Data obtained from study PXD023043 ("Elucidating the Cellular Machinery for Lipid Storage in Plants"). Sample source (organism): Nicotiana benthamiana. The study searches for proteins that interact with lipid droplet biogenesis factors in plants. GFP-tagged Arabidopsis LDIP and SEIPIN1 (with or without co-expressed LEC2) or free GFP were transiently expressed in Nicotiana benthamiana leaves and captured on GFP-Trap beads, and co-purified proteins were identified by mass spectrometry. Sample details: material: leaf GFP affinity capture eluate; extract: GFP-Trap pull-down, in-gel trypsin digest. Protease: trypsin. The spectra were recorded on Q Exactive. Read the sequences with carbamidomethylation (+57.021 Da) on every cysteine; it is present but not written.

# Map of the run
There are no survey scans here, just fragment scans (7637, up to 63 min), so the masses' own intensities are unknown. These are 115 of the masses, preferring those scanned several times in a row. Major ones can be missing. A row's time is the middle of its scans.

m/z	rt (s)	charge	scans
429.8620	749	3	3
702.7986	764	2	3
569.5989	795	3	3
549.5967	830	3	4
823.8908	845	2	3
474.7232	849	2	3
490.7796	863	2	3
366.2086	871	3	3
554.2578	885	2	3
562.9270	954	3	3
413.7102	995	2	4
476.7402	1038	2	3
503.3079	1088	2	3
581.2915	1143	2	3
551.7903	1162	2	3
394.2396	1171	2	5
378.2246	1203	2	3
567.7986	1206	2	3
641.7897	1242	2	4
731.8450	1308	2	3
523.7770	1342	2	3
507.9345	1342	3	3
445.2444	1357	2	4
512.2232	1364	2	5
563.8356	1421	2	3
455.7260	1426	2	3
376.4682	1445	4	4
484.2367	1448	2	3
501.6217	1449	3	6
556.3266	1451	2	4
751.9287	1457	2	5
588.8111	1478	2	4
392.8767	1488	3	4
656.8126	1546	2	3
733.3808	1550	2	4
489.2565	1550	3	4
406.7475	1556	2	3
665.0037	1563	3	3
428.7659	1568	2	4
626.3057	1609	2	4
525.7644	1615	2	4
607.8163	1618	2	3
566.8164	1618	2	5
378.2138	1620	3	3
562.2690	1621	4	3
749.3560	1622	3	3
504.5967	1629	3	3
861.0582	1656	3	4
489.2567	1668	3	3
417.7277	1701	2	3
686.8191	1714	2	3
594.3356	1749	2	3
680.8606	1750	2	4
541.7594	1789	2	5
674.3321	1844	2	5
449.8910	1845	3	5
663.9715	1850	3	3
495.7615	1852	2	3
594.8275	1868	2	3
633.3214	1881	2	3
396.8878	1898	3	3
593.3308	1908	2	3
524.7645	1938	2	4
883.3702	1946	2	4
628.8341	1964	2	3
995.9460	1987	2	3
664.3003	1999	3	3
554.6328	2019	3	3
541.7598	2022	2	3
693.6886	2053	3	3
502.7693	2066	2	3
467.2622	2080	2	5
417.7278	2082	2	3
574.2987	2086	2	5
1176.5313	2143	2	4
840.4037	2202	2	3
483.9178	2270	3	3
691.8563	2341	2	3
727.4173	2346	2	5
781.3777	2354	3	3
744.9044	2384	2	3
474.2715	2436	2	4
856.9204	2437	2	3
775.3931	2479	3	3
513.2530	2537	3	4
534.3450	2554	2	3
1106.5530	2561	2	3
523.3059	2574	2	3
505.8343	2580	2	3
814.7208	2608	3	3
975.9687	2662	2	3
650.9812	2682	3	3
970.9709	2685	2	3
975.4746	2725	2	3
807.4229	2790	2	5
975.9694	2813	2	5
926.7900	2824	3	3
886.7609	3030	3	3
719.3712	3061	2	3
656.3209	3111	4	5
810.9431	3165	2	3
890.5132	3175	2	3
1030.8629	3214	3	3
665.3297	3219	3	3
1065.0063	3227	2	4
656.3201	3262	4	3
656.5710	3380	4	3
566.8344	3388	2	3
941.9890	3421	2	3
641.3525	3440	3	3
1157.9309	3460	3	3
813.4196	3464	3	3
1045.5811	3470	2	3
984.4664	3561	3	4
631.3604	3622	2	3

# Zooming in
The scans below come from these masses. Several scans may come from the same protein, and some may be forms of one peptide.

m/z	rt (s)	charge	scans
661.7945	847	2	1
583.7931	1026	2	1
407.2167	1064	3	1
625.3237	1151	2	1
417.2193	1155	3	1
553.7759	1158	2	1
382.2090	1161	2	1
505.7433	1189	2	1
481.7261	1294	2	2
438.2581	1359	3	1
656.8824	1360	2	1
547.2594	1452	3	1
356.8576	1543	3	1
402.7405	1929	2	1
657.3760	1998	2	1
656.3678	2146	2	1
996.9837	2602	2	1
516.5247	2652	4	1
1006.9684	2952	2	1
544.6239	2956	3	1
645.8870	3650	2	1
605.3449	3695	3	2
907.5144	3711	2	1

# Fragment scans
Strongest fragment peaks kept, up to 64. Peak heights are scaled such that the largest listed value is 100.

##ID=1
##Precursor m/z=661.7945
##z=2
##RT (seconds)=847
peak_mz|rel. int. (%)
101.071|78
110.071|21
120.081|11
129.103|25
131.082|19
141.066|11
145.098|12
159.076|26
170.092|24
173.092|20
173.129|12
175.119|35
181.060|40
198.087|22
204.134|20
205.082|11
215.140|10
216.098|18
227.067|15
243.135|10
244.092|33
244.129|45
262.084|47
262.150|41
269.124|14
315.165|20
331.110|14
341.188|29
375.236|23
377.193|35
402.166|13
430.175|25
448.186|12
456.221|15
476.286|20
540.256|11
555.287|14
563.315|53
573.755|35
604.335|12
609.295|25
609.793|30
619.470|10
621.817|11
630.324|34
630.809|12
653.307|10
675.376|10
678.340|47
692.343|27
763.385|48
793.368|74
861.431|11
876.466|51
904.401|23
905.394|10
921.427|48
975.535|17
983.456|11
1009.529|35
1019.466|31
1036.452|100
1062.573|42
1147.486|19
Top hit: ASQDQDDSTLSR
P(correct): 99%
Explained peaks:
m/z 101.071: Q immonium
m/z 131.082: a2
m/z 141.066: b2-H2O
m/z 159.076: b2
m/z 175.119: y1
m/z 262.150: y2
m/z 269.124: b3-H2O
m/z 375.236: y3
m/z 402.166: b4
m/z 476.286: y4
m/z 563.315: y5
m/z 573.755: y10-H2O²⁺
m/z 678.340: y6
m/z 793.368: y7
m/z 904.401: y8-NH3
m/z 921.427: y8
m/z 1036.452: y9
m/z 1147.486: y10-NH3

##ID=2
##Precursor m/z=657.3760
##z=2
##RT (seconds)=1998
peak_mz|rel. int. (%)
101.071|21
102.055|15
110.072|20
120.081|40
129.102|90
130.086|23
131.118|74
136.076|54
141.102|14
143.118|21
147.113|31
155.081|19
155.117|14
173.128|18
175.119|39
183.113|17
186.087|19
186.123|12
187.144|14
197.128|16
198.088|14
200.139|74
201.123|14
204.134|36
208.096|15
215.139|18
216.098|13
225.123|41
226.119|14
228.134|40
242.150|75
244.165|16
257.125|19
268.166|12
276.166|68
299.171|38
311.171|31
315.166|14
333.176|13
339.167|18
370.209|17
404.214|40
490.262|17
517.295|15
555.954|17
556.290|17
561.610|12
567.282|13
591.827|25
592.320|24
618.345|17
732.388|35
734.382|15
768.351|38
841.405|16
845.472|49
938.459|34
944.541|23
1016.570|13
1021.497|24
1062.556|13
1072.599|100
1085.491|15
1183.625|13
Top hit: IQGAVLNTIAEGK
P(correct): 99%
Explained peaks:
m/z 101.071: Q immonium
m/z 102.055: E immonium
m/z 129.102: y1-H2O
m/z 130.086: y1-NH3
m/z 147.113: y1
m/z 186.123: y2-H2O
m/z 204.134: y2
m/z 225.123: b2-NH3
m/z 242.150: b2
m/z 257.125: QGA internal
m/z 299.171: b3
m/z 315.166: y3-H2O
m/z 333.176: y3
m/z 370.209: b4
m/z 404.214: y4
m/z 517.295: y5
m/z 591.827: y12-H2O²⁺
m/z 592.320: y12-NH3²⁺
m/z 618.345: y6
m/z 732.388: y7
m/z 845.472: y8
m/z 944.541: y9
m/z 1072.599: y11
m/z 1183.625: y12-NH3
Apparently also in the isolation window: NIM[Oxidation]GIYDVDTR [z=2] - y1 175.119, b2 228.134, y2 276.166, y4 490.262, y6 768.351, y8 938.459, y9 1085.491

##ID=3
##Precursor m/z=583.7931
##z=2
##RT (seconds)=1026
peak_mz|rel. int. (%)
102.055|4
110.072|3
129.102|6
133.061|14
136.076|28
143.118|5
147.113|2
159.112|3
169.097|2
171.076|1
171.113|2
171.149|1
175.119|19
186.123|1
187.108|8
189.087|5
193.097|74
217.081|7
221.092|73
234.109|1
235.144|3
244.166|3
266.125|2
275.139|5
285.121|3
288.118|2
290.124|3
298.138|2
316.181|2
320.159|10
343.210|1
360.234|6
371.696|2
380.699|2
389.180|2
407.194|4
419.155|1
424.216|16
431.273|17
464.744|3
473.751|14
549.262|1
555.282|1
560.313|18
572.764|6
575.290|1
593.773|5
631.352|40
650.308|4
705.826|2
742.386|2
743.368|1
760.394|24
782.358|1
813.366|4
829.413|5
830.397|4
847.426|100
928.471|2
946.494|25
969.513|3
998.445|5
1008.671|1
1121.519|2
Top hit: GYVSEAEAGKR
P(correct): 99%
Explained peaks:
m/z 102.055: E immonium
m/z 136.076: Y immonium
m/z 159.112: VS-CO internal
m/z 169.097: VS-H2O internal
m/z 175.119: y1
m/z 186.123: GK internal
m/z 187.108: VS internal
m/z 189.087: SE-CO internal
m/z 193.097: a2
m/z 217.081: SE internal
m/z 221.092: b2
m/z 288.118: SEA internal
m/z 316.181: y6²⁺
m/z 320.159: b3
m/z 343.210: y3-NH3
m/z 360.234: y3
m/z 371.696: y7-H2O²⁺
m/z 380.699: y7²⁺
m/z 389.180: b4-H2O
m/z 407.194: b4
m/z 424.216: y8²⁺
m/z 431.273: y4
m/z 464.744: y9-H2O²⁺
m/z 473.751: y9²⁺
m/z 555.282: y10²⁺
m/z 560.313: y5
m/z 631.352: y6
m/z 742.386: y7-H2O
m/z 743.368: y7-NH3
m/z 760.394: y7
m/z 829.413: y8-H2O
m/z 830.397: y8-NH3
m/z 847.426: y8
m/z 946.494: y9

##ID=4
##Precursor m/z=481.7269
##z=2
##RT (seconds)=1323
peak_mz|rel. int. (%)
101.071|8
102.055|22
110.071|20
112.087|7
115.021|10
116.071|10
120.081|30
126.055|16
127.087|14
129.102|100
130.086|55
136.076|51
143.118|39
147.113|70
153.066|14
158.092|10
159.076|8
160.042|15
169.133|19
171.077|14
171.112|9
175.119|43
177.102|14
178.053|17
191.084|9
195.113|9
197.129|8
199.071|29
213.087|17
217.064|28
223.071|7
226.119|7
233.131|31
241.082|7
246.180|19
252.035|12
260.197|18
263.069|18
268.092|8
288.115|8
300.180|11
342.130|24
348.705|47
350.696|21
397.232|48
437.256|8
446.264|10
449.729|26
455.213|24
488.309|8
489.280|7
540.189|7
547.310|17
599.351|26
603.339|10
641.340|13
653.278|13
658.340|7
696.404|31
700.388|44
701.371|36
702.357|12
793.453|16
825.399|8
Top hit: M[Oxidation]DPDELVK
P(correct): 99%
Explained peaks:
m/z 102.055: E immonium
m/z 129.102: y1-H2O
m/z 130.086: y1-NH3
m/z 147.113: y1
m/z 199.071: b2-CH4SO
m/z 246.180: y2
m/z 263.069: b2
m/z 350.696: y6²⁺
m/z 449.729: precursor-CH4SO²⁺
m/z 488.309: y4
m/z 603.339: y5
m/z 653.278: b6-CH4SO
m/z 700.388: y6

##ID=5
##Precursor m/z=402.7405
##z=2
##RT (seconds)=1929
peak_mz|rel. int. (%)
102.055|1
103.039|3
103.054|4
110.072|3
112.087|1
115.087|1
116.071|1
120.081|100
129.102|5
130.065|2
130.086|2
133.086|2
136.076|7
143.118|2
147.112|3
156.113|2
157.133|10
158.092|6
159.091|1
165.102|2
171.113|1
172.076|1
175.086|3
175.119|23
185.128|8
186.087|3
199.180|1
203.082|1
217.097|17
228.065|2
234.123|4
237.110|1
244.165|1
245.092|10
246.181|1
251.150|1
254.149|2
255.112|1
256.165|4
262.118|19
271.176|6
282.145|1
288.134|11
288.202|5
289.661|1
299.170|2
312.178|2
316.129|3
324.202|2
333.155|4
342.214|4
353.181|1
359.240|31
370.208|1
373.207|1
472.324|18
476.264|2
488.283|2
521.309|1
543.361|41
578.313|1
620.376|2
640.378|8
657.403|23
Top hit: FNALAIR
P(correct): 99%
Explained peaks:
m/z 112.087: R-NH3 immonium
m/z 120.081: F immonium
m/z 157.133: AL-CO internal
m/z 158.092: y1-NH3
m/z 175.119: y1
m/z 185.128: AL internal
m/z 186.087: NA internal
m/z 234.123: a2
m/z 245.092: b2-NH3
m/z 256.165: ALA internal
m/z 262.118: b2
m/z 271.176: y2-NH3
m/z 288.202: y2
m/z 299.170: NAL internal
m/z 316.129: b3-NH3
m/z 333.155: b3
m/z 342.214: y3-NH3
m/z 359.240: y3
m/z 370.208: NALA internal
m/z 472.324: y4
m/z 543.361: y5
m/z 640.378: y6-NH3
m/z 657.403: y6

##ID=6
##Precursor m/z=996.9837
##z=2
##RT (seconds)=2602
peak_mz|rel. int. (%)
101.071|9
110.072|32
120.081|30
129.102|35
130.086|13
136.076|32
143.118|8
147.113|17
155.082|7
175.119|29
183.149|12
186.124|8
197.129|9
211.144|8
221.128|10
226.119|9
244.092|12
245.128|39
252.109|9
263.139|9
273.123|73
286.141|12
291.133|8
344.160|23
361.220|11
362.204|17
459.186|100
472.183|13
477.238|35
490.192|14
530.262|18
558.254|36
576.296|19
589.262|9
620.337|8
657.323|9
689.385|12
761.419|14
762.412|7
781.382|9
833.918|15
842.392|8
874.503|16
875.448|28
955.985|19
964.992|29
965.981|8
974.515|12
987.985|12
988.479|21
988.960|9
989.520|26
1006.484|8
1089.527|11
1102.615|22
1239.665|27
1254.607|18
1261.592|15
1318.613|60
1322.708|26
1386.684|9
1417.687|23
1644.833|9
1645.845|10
Top hit: ENYTVM[Oxidation]HLDLASLESVR
P(correct): 90%
Explained peaks:
m/z 110.072: H immonium
m/z 136.076: Y immonium
m/z 175.119: y1
m/z 244.092: b2
m/z 361.220: y3
m/z 490.192: b4-H2O
m/z 589.262: b5-H2O
m/z 620.337: y11²⁺
m/z 761.419: y7
m/z 874.503: y8
m/z 875.448: y15²⁺
m/z 964.992: precursor-CH4SO²⁺
m/z 987.985: precursor-H2O²⁺
m/z 988.479: precursor-NH3²⁺
m/z 989.520: y9
m/z 1102.615: y10
m/z 1239.665: y11
m/z 1322.708: y12-CH4SO
m/z 1386.684: y12

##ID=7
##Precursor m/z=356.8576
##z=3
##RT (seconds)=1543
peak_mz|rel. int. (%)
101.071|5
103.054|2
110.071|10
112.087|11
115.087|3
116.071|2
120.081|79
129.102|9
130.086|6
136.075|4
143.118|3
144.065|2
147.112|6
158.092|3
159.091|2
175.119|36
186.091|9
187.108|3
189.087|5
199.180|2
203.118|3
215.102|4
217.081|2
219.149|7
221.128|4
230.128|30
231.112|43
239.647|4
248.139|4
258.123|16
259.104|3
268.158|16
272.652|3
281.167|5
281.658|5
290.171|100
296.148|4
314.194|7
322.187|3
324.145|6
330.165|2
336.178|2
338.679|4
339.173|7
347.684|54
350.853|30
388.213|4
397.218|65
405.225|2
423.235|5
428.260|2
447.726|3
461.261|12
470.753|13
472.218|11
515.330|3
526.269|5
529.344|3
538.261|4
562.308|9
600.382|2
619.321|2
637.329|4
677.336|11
Top hit: QFVDTFRR
P(correct): 99%
Explained peaks:
m/z 101.071: a1
m/z 112.087: R-NH3 immonium
m/z 120.081: F immonium
m/z 158.092: y1-NH3
m/z 175.119: y1
m/z 187.108: VD-CO internal
m/z 189.087: DT-CO internal
m/z 215.102: VD internal
m/z 217.081: DT internal
m/z 239.647: y3²⁺
m/z 248.139: a2
m/z 258.123: b2-H2O
m/z 259.104: b2-NH3
m/z 281.167: y4-H2O²⁺
m/z 281.658: y4-NH3²⁺
m/z 290.171: y4²⁺
m/z 314.194: y2-NH3
m/z 338.679: y5-H2O²⁺
m/z 339.173: y5-NH3²⁺
m/z 347.684: y5²⁺
m/z 350.853: precursor-H2O³⁺
m/z 388.213: y6-H2O²⁺
m/z 397.218: y6²⁺
m/z 405.225: TFR internal
m/z 447.726: b7²⁺
m/z 461.261: y3-NH3
m/z 470.753: y7²⁺
m/z 472.218: b4-H2O
m/z 562.308: y4-NH3
m/z 677.336: y5-NH3

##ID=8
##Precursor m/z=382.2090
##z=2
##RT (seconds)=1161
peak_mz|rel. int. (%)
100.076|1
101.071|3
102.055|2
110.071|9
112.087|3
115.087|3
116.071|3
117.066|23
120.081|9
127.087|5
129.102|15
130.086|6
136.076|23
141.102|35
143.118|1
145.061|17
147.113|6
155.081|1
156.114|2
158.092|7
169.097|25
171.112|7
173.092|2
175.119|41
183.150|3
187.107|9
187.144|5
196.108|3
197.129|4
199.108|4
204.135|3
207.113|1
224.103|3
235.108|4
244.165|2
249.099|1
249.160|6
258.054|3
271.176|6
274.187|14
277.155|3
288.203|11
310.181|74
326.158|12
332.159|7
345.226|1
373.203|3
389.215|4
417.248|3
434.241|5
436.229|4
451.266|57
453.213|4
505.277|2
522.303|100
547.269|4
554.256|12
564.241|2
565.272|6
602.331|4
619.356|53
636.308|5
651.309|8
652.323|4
Top hit: GSPAYLR
P(correct): 99%
Explained peaks:
m/z 112.087: R-NH3 immonium
m/z 117.066: a2
m/z 136.076: Y immonium
m/z 141.102: PA-CO internal
m/z 145.061: b2
m/z 158.092: y1-NH3
m/z 169.097: PA internal
m/z 175.119: y1
m/z 207.113: AY-CO internal
m/z 224.103: b3-H2O
m/z 235.108: AY internal
m/z 249.160: YL-CO internal
m/z 271.176: y2-NH3
m/z 277.155: YL internal
m/z 288.203: y2
m/z 310.181: y5²⁺
m/z 332.159: PAY internal
m/z 373.203: precursor-H2O²⁺
m/z 434.241: y3-NH3
m/z 451.266: y3
m/z 505.277: y4-NH3
m/z 522.303: y4
m/z 602.331: y5-NH3
m/z 619.356: y5

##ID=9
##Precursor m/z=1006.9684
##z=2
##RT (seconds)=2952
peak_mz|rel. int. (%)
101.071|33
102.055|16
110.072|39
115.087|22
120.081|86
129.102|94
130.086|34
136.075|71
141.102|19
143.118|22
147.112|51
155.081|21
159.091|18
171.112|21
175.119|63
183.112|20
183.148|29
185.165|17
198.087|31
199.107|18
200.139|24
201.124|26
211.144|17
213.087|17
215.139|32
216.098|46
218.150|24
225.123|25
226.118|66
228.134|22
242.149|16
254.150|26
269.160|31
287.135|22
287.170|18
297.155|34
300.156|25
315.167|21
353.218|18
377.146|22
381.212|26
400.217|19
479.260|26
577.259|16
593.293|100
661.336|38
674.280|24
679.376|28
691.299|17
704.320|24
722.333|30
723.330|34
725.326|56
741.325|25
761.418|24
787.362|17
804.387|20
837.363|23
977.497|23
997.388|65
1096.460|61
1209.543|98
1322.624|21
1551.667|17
Top hit: AGSVFDNILVCDEPDYAK
P(correct): 99%
Explained peaks:
m/z 101.071: a2
m/z 102.055: E immonium
m/z 120.081: F immonium
m/z 129.102: y1-H2O
m/z 130.086: y1-NH3
m/z 136.075: Y immonium
m/z 147.112: y1
m/z 198.087: b3-H2O
m/z 200.139: y2-H2O
m/z 201.124: y2-NH3
m/z 213.087: PD internal
m/z 216.098: b3
m/z 218.150: y2
m/z 228.134: NI internal
m/z 287.170: a4
m/z 297.155: b4-H2O
m/z 315.167: b4
m/z 377.146: FDN internal
m/z 381.212: y3
m/z 577.259: b6
m/z 593.293: y5
m/z 674.280: b7-NH3
m/z 691.299: b7
m/z 704.320: y6-H2O
m/z 722.333: y6
m/z 787.362: b8-NH3
m/z 804.387: b8
m/z 837.363: y7
m/z 997.388: y8
m/z 1096.460: y9
m/z 1209.543: y10
m/z 1322.624: y11

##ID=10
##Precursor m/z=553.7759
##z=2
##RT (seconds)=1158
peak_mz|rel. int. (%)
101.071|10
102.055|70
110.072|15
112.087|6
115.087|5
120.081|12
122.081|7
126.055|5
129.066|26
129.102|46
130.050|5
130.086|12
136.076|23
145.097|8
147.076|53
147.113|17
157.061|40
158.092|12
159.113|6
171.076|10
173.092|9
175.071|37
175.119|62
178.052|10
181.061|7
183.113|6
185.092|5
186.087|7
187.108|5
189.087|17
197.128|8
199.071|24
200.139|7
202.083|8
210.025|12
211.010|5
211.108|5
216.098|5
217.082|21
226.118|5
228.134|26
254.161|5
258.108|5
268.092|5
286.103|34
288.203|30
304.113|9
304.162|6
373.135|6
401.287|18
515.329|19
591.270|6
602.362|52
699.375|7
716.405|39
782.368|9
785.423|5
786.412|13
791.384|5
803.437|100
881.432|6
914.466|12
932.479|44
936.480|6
Top hit: SSESNSNLIR
P(correct): 99%
Explained peaks:
m/z 102.055: E immonium
m/z 112.087: R-NH3 immonium
m/z 147.076: a2
m/z 157.061: b2-H2O
m/z 158.092: y1-NH3
m/z 175.071: b2
m/z 175.119: y1
m/z 189.087: SE-CO internal
m/z 199.071: SE-H2O internal
m/z 200.139: NL-CO internal
m/z 202.083: SN internal
m/z 217.082: SE internal
m/z 228.134: NL internal
m/z 286.103: b3-H2O
m/z 288.203: y2
m/z 304.113: b3
m/z 373.135: b4-H2O
m/z 401.287: y3
m/z 515.329: y4
m/z 602.362: y5
m/z 699.375: y6-NH3
m/z 716.405: y6
m/z 785.423: y7-H2O
m/z 786.412: y7-NH3
m/z 803.437: y7
m/z 914.466: y8-H2O
m/z 932.479: y8

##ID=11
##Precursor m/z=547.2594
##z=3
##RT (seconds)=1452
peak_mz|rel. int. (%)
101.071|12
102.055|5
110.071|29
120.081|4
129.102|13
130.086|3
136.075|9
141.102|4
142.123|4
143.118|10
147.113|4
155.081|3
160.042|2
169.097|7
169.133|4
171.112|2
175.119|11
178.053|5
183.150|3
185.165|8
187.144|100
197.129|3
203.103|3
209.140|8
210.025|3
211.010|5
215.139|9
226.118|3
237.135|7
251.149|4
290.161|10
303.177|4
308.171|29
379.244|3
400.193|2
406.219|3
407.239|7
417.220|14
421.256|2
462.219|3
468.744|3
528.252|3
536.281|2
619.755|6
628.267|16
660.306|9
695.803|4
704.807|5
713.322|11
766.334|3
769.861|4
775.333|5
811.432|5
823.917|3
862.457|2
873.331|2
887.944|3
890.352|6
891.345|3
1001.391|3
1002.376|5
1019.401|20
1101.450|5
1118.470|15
Top hit: TLGLHVEDDNENQR
P(correct): 99%
Explained peaks:
m/z 101.071: Q immonium
m/z 102.055: E immonium
m/z 110.071: H immonium
m/z 143.118: LG-CO internal
m/z 171.112: LG internal
m/z 175.119: y1
m/z 187.144: a2
m/z 197.129: b2-H2O
m/z 209.140: HV-CO internal
m/z 215.139: b2
m/z 237.135: HV internal
m/z 251.149: LH internal
m/z 303.177: y2
m/z 308.171: GLH internal
m/z 400.193: y3-NH3
m/z 407.239: GLHV internal
m/z 417.220: y3
m/z 421.256: LGLH internal
m/z 528.252: y4-H2O
m/z 619.755: y10-NH3²⁺
m/z 628.267: y10²⁺
m/z 660.306: y5
m/z 704.807: y12-NH3²⁺
m/z 713.322: y12²⁺
m/z 769.861: y13²⁺
m/z 775.333: y6
m/z 873.331: y7-NH3
m/z 890.352: y7
m/z 1001.391: y8-H2O
m/z 1002.376: y8-NH3
m/z 1019.401: y8
m/z 1101.450: y9-NH3
m/z 1118.470: y9

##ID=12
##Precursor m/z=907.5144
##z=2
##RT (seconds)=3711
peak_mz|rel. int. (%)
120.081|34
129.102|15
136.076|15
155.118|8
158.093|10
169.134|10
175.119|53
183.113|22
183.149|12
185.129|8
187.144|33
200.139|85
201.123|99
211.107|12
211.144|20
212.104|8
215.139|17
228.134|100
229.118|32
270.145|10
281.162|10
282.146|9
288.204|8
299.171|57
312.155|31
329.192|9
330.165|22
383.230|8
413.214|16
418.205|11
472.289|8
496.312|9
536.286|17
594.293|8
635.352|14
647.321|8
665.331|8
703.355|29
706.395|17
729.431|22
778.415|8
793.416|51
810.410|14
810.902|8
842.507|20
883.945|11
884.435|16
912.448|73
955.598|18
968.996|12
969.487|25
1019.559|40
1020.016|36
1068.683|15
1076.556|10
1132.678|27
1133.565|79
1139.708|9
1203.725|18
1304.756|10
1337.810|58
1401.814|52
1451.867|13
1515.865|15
Top hit: NLANPTALLLSAVTM[Oxidation]LR
P(correct): 99%
Explained peaks:
m/z 158.093: y1-NH3
m/z 175.119: y1
m/z 200.139: a2
m/z 211.107: b2-NH3
m/z 228.134: b2
m/z 270.145: PTA internal
m/z 281.162: b3-H2O
m/z 282.146: b3-NH3
m/z 288.204: y2
m/z 299.171: b3
m/z 383.230: PTAL internal
m/z 413.214: b4
m/z 418.205: y3-NH3
m/z 472.289: y4-CH4SO
m/z 496.312: PTALL internal
m/z 536.286: y4
m/z 594.293: b6-NH3
m/z 635.352: y5
m/z 665.331: b7-NH3
m/z 706.395: y6
m/z 778.415: b8-NH3
m/z 793.416: y7
m/z 842.507: y8-CH4SO
m/z 955.598: y9-CH4SO
m/z 1068.683: y10-CH4SO
m/z 1132.678: y10
m/z 1139.708: y11-CH4SO
m/z 1203.725: y11
m/z 1304.756: y12
m/z 1337.810: y13-CH4SO
m/z 1401.814: y13
m/z 1451.867: y14-CH4SO
m/z 1515.865: y14

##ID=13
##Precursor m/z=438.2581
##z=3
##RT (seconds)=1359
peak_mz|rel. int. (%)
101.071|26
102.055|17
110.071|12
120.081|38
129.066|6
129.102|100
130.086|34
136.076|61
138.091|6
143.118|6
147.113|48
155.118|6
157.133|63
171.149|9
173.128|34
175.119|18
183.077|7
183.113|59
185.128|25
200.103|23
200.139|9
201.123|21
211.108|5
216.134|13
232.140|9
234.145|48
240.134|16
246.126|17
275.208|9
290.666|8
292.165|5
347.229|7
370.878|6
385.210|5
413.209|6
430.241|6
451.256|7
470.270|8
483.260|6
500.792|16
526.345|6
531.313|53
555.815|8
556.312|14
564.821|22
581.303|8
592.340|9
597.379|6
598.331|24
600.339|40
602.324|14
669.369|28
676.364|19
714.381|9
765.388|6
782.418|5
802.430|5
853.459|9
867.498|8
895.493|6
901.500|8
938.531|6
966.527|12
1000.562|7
Top hit: LAQVVRDPSLSK
P(correct): 99%
Explained peaks:
m/z 101.071: Q immonium
m/z 129.102: y1-H2O
m/z 130.086: y1-NH3
m/z 147.113: y1
m/z 157.133: a2
m/z 185.128: b2
m/z 216.134: y2-H2O
m/z 234.145: y2
m/z 347.229: y3
m/z 385.210: PSLS internal
m/z 451.256: y8²⁺
m/z 470.270: VVRD internal
m/z 500.792: y9²⁺
m/z 531.313: y5
m/z 555.815: y10-H2O²⁺
m/z 556.312: y10-NH3²⁺
m/z 564.821: y10²⁺
m/z 600.339: y11²⁺
m/z 802.430: y7
m/z 901.500: y8
m/z 966.527: b9

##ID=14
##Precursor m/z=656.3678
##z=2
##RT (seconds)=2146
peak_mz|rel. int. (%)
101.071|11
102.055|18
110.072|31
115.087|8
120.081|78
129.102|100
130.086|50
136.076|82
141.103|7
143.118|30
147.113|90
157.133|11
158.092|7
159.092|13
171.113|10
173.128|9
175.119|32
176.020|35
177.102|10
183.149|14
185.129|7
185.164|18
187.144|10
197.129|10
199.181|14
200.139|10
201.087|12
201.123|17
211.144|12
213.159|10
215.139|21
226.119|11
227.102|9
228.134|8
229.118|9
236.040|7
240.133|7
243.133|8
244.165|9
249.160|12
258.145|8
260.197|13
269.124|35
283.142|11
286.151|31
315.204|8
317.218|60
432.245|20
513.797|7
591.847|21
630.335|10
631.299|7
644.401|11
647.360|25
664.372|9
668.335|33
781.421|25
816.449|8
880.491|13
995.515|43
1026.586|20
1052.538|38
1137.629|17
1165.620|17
Top hit: ERPIGDLVDGLK
P(correct): 99%
Explained peaks:
m/z 102.055: a1
m/z 129.102: y1-H2O
m/z 130.086: y1-NH3
m/z 143.118: IG-CO internal
m/z 147.113: y1
m/z 171.113: IG internal
m/z 183.149: PI-CO internal
m/z 185.164: LV-CO internal
m/z 201.123: DL-CO internal
m/z 211.144: PI internal
m/z 213.159: LV internal
m/z 229.118: DL internal
m/z 260.197: y2
m/z 269.124: b2-NH3
m/z 286.151: b2
m/z 317.218: y3
m/z 432.245: y4
m/z 513.797: y10²⁺
m/z 591.847: y11²⁺
m/z 644.401: y6
m/z 647.360: precursor-H2O²⁺
m/z 668.335: b6
m/z 781.421: b7
m/z 816.449: y8
m/z 880.491: b8
m/z 995.515: b9
m/z 1026.586: y10
m/z 1052.538: b10
m/z 1137.629: a11
m/z 1165.620: b11

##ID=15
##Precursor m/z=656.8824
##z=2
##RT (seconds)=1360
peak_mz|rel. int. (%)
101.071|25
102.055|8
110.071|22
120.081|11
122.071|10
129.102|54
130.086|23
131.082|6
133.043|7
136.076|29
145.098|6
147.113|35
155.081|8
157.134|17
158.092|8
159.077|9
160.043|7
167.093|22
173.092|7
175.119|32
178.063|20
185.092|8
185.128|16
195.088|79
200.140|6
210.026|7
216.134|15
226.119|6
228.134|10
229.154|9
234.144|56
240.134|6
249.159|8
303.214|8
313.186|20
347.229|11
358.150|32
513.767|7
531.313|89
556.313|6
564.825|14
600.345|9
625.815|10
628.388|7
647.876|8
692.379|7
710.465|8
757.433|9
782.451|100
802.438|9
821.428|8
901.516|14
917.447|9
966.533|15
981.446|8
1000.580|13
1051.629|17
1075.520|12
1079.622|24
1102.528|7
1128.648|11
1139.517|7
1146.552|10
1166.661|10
Same neutral mass as scan 13, at another charge and at about the same time. Recurring here: scan 13's y1, y2, y3, y5, y7, y8, y10²⁺ and y11²⁺.
Top hit: LAQVVRDPSLSK
P(correct): 99%
Explained peaks:
m/z 101.071: Q immonium
m/z 129.102: y1-H2O
m/z 130.086: y1-NH3
m/z 147.113: y1
m/z 157.134: a2
m/z 185.092: PS internal
m/z 185.128: b2
m/z 200.140: QV-CO internal
m/z 216.134: y2-H2O
m/z 228.134: QV internal
m/z 234.144: y2
m/z 313.186: b3
m/z 347.229: y3
m/z 531.313: y5
m/z 556.313: y10-NH3²⁺
m/z 564.825: y10²⁺
m/z 600.345: y11²⁺
m/z 647.876: precursor-H2O²⁺
m/z 782.451: b7
m/z 802.438: y7
m/z 901.516: y8
m/z 966.533: b9
m/z 1000.580: y9
m/z 1051.629: a10
m/z 1079.622: b10
m/z 1128.648: y10
m/z 1166.661: b11

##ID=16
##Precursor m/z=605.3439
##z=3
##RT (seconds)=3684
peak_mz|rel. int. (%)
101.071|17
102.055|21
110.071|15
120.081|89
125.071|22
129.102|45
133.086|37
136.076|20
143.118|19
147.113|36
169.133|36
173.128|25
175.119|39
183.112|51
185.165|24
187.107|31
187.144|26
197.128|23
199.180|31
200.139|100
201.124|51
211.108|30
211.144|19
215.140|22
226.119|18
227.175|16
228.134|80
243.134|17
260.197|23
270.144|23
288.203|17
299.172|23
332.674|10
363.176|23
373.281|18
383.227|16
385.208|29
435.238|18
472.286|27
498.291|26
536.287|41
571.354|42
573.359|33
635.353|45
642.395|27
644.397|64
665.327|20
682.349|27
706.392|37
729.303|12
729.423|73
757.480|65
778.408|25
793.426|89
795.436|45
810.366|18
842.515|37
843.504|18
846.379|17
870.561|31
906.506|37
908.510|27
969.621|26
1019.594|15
The same neutral mass as scan 12, in a different charge state and at about the same time. Recurring here: that scan's b2, b3, y1, y2, y4, y5, y6 and y7.
Top hit: NLANPTALLLSAVTM[Oxidation]LR
P(correct): 99%
Explained peaks:
m/z 175.119: y1
m/z 200.139: a2
m/z 211.108: b2-NH3
m/z 228.134: b2
m/z 270.144: PTA internal
m/z 288.203: y2
m/z 299.172: b3
m/z 383.227: PTAL internal
m/z 435.238: y3
m/z 472.286: y4-CH4SO
m/z 536.287: y4
m/z 571.354: y5-CH4SO
m/z 635.353: y5
m/z 642.395: y6-CH4SO
m/z 665.327: b7-NH3
m/z 682.349: b7
m/z 706.392: y6
m/z 729.423: y7-CH4SO
m/z 778.408: b8-NH3
m/z 793.426: y7
m/z 795.436: b8
m/z 906.506: y8
m/z 1019.594: y9

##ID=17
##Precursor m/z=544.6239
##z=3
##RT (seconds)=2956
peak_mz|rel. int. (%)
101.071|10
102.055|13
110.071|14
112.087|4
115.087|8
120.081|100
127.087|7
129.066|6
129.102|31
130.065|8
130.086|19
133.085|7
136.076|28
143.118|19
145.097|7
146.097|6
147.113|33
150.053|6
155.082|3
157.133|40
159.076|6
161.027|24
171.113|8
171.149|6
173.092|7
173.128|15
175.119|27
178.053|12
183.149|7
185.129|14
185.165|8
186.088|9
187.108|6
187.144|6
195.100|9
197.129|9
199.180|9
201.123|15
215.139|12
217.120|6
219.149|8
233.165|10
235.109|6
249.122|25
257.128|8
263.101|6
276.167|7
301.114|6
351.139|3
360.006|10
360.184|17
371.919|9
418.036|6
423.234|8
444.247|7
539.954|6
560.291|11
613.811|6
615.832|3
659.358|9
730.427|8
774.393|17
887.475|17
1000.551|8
Top hit: ALFDGQLLDVHFTR
P(correct): 99%
Explained peaks:
m/z 101.071: Q immonium
m/z 110.071: H immonium
m/z 112.087: R-NH3 immonium
m/z 120.081: F immonium
m/z 157.133: a2
m/z 175.119: y1
m/z 185.129: b2
m/z 276.167: y2
m/z 301.114: DGQ internal
m/z 423.234: y3
m/z 444.247: y7²⁺
m/z 560.291: y4
m/z 659.358: y5
m/z 774.393: y6
m/z 887.475: y7
m/z 1000.551: y8

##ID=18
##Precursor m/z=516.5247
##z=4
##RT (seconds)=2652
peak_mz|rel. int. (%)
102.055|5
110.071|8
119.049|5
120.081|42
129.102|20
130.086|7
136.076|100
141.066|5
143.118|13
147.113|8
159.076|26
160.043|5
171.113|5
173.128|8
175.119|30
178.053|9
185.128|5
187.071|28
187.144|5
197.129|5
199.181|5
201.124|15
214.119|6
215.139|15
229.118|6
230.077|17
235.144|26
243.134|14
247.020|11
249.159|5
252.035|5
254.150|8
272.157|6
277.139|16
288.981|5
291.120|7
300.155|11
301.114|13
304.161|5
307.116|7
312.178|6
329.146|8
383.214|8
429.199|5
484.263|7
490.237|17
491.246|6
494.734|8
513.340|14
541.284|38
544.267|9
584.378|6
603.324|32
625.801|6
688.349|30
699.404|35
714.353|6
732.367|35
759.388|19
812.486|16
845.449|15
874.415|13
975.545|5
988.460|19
Top hit: no reliable match

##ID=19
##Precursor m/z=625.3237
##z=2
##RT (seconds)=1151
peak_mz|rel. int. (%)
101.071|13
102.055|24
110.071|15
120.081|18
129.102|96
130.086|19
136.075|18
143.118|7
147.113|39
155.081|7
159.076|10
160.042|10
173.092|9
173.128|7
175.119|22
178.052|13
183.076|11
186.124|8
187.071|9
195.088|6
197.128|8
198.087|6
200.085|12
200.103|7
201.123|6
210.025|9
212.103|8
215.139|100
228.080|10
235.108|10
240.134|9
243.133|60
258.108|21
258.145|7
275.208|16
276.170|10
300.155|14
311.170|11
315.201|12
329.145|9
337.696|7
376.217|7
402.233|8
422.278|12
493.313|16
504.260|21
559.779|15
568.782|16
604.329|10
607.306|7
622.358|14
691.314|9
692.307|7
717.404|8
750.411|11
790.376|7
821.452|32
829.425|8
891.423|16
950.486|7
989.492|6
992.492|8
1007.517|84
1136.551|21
Top hit: LEGEAQEAFKK
P(correct): 99%
Explained peaks:
m/z 101.071: Q immonium
m/z 102.055: E immonium
m/z 120.081: F immonium
m/z 129.102: y1-H2O
m/z 130.086: y1-NH3
m/z 147.113: y1
m/z 159.076: EG-CO internal
m/z 187.071: EG internal
m/z 200.103: AQ internal
m/z 215.139: a2
m/z 243.133: b2
m/z 258.108: QE internal
m/z 275.208: y2
m/z 276.170: FK internal
m/z 300.155: b3
m/z 329.145: EAQ internal
m/z 422.278: y3
m/z 493.313: y4
m/z 504.260: y9²⁺
m/z 559.779: y10-H2O²⁺
m/z 568.782: y10²⁺
m/z 622.358: y5
m/z 750.411: y6
m/z 821.452: y7
m/z 950.486: y8
m/z 1007.517: y9
m/z 1136.551: y10

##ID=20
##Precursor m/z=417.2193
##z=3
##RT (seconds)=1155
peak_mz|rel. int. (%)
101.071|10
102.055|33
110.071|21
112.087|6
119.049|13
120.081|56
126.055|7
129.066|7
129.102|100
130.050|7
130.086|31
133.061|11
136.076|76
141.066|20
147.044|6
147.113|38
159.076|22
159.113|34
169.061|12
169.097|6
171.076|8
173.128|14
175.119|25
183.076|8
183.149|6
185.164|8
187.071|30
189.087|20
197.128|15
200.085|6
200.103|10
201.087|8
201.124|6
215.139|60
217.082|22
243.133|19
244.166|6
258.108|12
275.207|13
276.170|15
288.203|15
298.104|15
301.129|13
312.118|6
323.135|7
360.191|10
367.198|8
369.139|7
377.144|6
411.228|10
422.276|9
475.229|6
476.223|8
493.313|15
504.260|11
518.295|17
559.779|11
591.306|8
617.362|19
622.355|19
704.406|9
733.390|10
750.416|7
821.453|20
Same neutral mass as scan 19, in a different charge state and at about the same time. Recurring here: scan 19's y1, y2, y3, y4, y5, y6, y7 and y9²⁺.
Top hit: LEGEAQEAFKK
P(correct): 99%
Explained peaks:
m/z 101.071: Q immonium
m/z 102.055: E immonium
m/z 120.081: F immonium
m/z 129.102: y1-H2O
m/z 130.086: y1-NH3
m/z 147.113: y1
m/z 215.139: a2
m/z 243.133: b2
m/z 258.108: GEA internal
m/z 275.207: y2
m/z 367.198: y6-NH3²⁺
m/z 411.228: y7²⁺
m/z 422.276: y3
m/z 493.313: y4
m/z 504.260: y9²⁺
m/z 559.779: y10-H2O²⁺
m/z 622.355: y5
m/z 733.390: y6-NH3
m/z 750.416: y6
m/z 821.453: y7

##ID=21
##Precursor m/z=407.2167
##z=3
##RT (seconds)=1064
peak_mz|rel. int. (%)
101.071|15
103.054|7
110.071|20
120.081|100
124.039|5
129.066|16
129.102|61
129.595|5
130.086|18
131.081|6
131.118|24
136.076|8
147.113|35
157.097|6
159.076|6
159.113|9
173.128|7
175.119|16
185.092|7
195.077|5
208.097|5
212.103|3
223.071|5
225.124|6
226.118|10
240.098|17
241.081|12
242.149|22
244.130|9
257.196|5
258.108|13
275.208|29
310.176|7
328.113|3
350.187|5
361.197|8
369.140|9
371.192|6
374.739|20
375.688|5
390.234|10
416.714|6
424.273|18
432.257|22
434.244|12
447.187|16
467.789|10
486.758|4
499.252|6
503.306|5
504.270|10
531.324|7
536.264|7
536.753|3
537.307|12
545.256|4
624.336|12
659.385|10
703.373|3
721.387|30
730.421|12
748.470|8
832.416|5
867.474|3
Top hit: LQEQPSFDKK
P(correct): 99%
Explained peaks:
m/z 101.071: Q immonium
m/z 120.081: F immonium
m/z 129.102: y1-H2O
m/z 129.595: y2-NH3²⁺
m/z 130.086: y1-NH3
m/z 147.113: y1
m/z 225.124: b2-NH3
m/z 242.149: b2
m/z 257.196: y2-H2O
m/z 275.208: y2
m/z 361.197: y6²⁺
m/z 371.192: b3
m/z 390.234: y3
m/z 416.714: y7-NH3²⁺
m/z 447.187: PSFD internal
m/z 499.252: b4
m/z 537.307: y4
m/z 624.336: y5
m/z 703.373: y6-H2O
m/z 721.387: y6
m/z 832.416: y7-NH3
Apparently also in the isolation window: FGM[Oxidation]HAQVGTVR [z=3] - y1 175.119, y4 432.257, y5 531.324, y6 659.385, y7 730.421, y8 867.474

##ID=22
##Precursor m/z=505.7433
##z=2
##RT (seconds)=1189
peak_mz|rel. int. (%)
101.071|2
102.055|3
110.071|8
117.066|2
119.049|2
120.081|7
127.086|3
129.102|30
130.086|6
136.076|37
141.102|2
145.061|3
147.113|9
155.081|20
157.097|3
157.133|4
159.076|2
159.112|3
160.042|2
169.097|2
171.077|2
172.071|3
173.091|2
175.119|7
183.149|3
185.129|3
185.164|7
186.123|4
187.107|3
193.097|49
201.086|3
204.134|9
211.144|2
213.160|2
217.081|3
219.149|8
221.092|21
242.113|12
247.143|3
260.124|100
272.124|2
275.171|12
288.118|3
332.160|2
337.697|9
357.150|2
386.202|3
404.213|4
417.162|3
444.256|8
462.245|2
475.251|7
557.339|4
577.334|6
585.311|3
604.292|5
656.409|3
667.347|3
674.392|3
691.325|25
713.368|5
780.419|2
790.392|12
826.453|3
Compared with scan 3, this peptide measures about 156.10 Da lighter. Shared peaks include that scan's b2. Moved by the same mass: that scan's y3 to 204.134 (y2 here), y4 to 275.171 (y3 here), y5 to 404.213 (y4 here), y6 to 475.251 (y5 here), y7 to 604.292 (y6 here).
Top hit: GYVSEAEAGK
P(correct): 99%
Explained peaks:
m/z 102.055: E immonium
m/z 129.102: y1-H2O
m/z 130.086: y1-NH3
m/z 136.076: Y immonium
m/z 147.113: y1
m/z 186.123: y2-H2O
m/z 187.107: y2-NH3
m/z 193.097: a2
m/z 204.134: y2
m/z 221.092: b2
m/z 272.124: AEA internal
m/z 275.171: y3
m/z 288.118: SEA internal
m/z 386.202: y4-H2O
m/z 404.213: y4
m/z 417.162: SEAE internal
m/z 475.251: y5
m/z 604.292: y6
m/z 691.325: y7
m/z 790.392: y8

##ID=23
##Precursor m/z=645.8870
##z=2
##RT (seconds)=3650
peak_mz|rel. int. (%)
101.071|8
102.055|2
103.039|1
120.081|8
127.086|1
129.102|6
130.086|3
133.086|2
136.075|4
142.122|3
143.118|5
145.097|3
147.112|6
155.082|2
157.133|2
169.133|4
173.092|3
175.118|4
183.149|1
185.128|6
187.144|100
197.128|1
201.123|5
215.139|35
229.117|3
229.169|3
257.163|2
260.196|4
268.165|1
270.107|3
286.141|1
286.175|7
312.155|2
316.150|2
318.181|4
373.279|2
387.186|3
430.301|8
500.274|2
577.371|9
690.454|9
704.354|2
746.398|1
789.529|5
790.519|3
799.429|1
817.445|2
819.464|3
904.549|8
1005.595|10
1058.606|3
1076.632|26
Top hit: TLATDVLFGLLK
P(correct): 99%
Explained peaks:
m/z 120.081: F immonium
m/z 129.102: y1-H2O
m/z 130.086: y1-NH3
m/z 145.097: AT-CO internal
m/z 147.112: y1
m/z 155.082: AT-H2O internal
m/z 157.133: LA-CO internal
m/z 173.092: AT internal
m/z 185.128: LA internal
m/z 187.144: a2
m/z 197.128: b2-H2O
m/z 215.139: b2
m/z 260.196: y2
m/z 268.165: b3-H2O
m/z 286.175: b3
m/z 316.150: TDV internal
m/z 318.181: LFG internal
m/z 373.279: y3
m/z 387.186: ATDV internal
m/z 430.301: y4
m/z 577.371: y5
m/z 690.454: y6
m/z 789.529: y7
m/z 904.549: y8
m/z 1005.595: y9
m/z 1076.632: y10

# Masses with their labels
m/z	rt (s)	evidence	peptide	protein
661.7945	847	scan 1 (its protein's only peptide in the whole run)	ASQDQDDSTLSR	ER membrane protein complex subunit 4 (A0A1S4C767) (rests on one peptide)
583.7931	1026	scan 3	GYVSEAEAGKR	NADPH-protochlorophyllide oxidoreductase (A0A1U7YF67)
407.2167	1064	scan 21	LQEQPSFDKK	Translationally-controlled tumor protein homolog (A0A1U7VMH9)
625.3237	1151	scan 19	LEGEAQEAFKK	Translationally-controlled tumor protein homolog (A0A1U7VMH9)
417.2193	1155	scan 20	LEGEAQEAFKK	Translationally-controlled tumor protein homolog (A0A1U7VMH9)
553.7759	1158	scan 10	SSESNSNLIR	3-isopropylmalate dehydrogenase, chloroplastic (A0A1U7XHC8)
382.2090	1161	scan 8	GSPAYLR	allene-oxide cyclase (A0A1U7XW69)
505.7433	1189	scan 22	GYVSEAEAGK	NADPH-protochlorophyllide oxidoreductase (A0A1U7YF67)
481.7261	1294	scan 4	M[Oxidation]DPDELVK	Phospho-2-dehydro-3-deoxyheptonate aldolase (A0A1U7V1H3)
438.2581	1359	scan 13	LAQVVRDPSLSK	NADPH-protochlorophyllide oxidoreductase (A0A1U7YF67)
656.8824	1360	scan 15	LAQVVRDPSLSK	NADPH-protochlorophyllide oxidoreductase (A0A1U7YF67)
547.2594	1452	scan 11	TLGLHVEDDNENQR	3-phosphoshikimate 1-carboxyvinyltransferase (A0A1U7YG45)
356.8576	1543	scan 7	QFVDTFRR	NADPH-protochlorophyllide oxidoreductase (A0A1U7YF67)
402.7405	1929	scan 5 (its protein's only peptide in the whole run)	FNALAIR	30S ribosomal protein S13, chloroplastic (A0A1U7Y164) (rests on one peptide)
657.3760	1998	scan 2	IQGAVLNTIAEGK	3-isopropylmalate dehydrogenase, chloroplastic (A0A1U7XHC8)
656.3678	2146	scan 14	ERPIGDLVDGLK	3-phosphoshikimate 1-carboxyvinyltransferase (A0A1U7YG45) (or a close relative)
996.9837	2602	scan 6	ENYTVM[Oxidation]HLDLASLESVR	NADPH-protochlorophyllide oxidoreductase (A0A1U7YF67)
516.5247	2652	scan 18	unknown	-
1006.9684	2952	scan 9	AGSVFDNILVCDEPDYAK	Calreticulin (A0A1U7XIC5)
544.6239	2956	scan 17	ALFDGQLLDVHFTR	HECT-type E3 ubiquitin transferase (A0A1U7W608)
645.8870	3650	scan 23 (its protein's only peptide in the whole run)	TLATDVLFGLLK	RNA helicase (A0A1U7W7U4) (rests on one peptide)
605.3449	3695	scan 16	NLANPTALLLSAVTM[Oxidation]LR	3-isopropylmalate dehydrogenase, chloroplastic (A0A1U7XHC8)
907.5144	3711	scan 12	NLANPTALLLSAVTM[Oxidation]LR	3-isopropylmalate dehydrogenase, chloroplastic (A0A1U7XHC8)

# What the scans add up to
- Scans 2, 10, 12 and 16: 3 peptides of 3-isopropylmalate dehydrogenase, chloroplastic (LOC104234078, A0A1U7XHC8, Nicotiana sylvestris). These scans cover residues 26-35, 302-318 and 329-341 of its 364 residues.
- Scans 3, 6, 7, 13, 15 and 22: 5 peptides of NADPH-protochlorophyllide oxidoreductase (LOC104243880, A0A1U7YF67, Nicotiana sylvestris). These scans cover residues 136-160 and 335-357 of its 399 residues.
- Scans 11 and 14: 2 peptides of 3-phosphoshikimate 1-carboxyvinyltransferase (LOC104247731, A0A1U7YG45, Nicotiana sylvestris). These scans cover residues 134-147 and 204-215 of its 518 residues. 1 of the peptides could also come from a close relative.
- Scans 19, 20 and 21: 2 peptides of Translationally-controlled tumor protein homolog (LOC104215458, A0A1U7VMH9, Nicotiana sylvestris). These scans cover residues 76-85 and 102-112 of its 168 residues.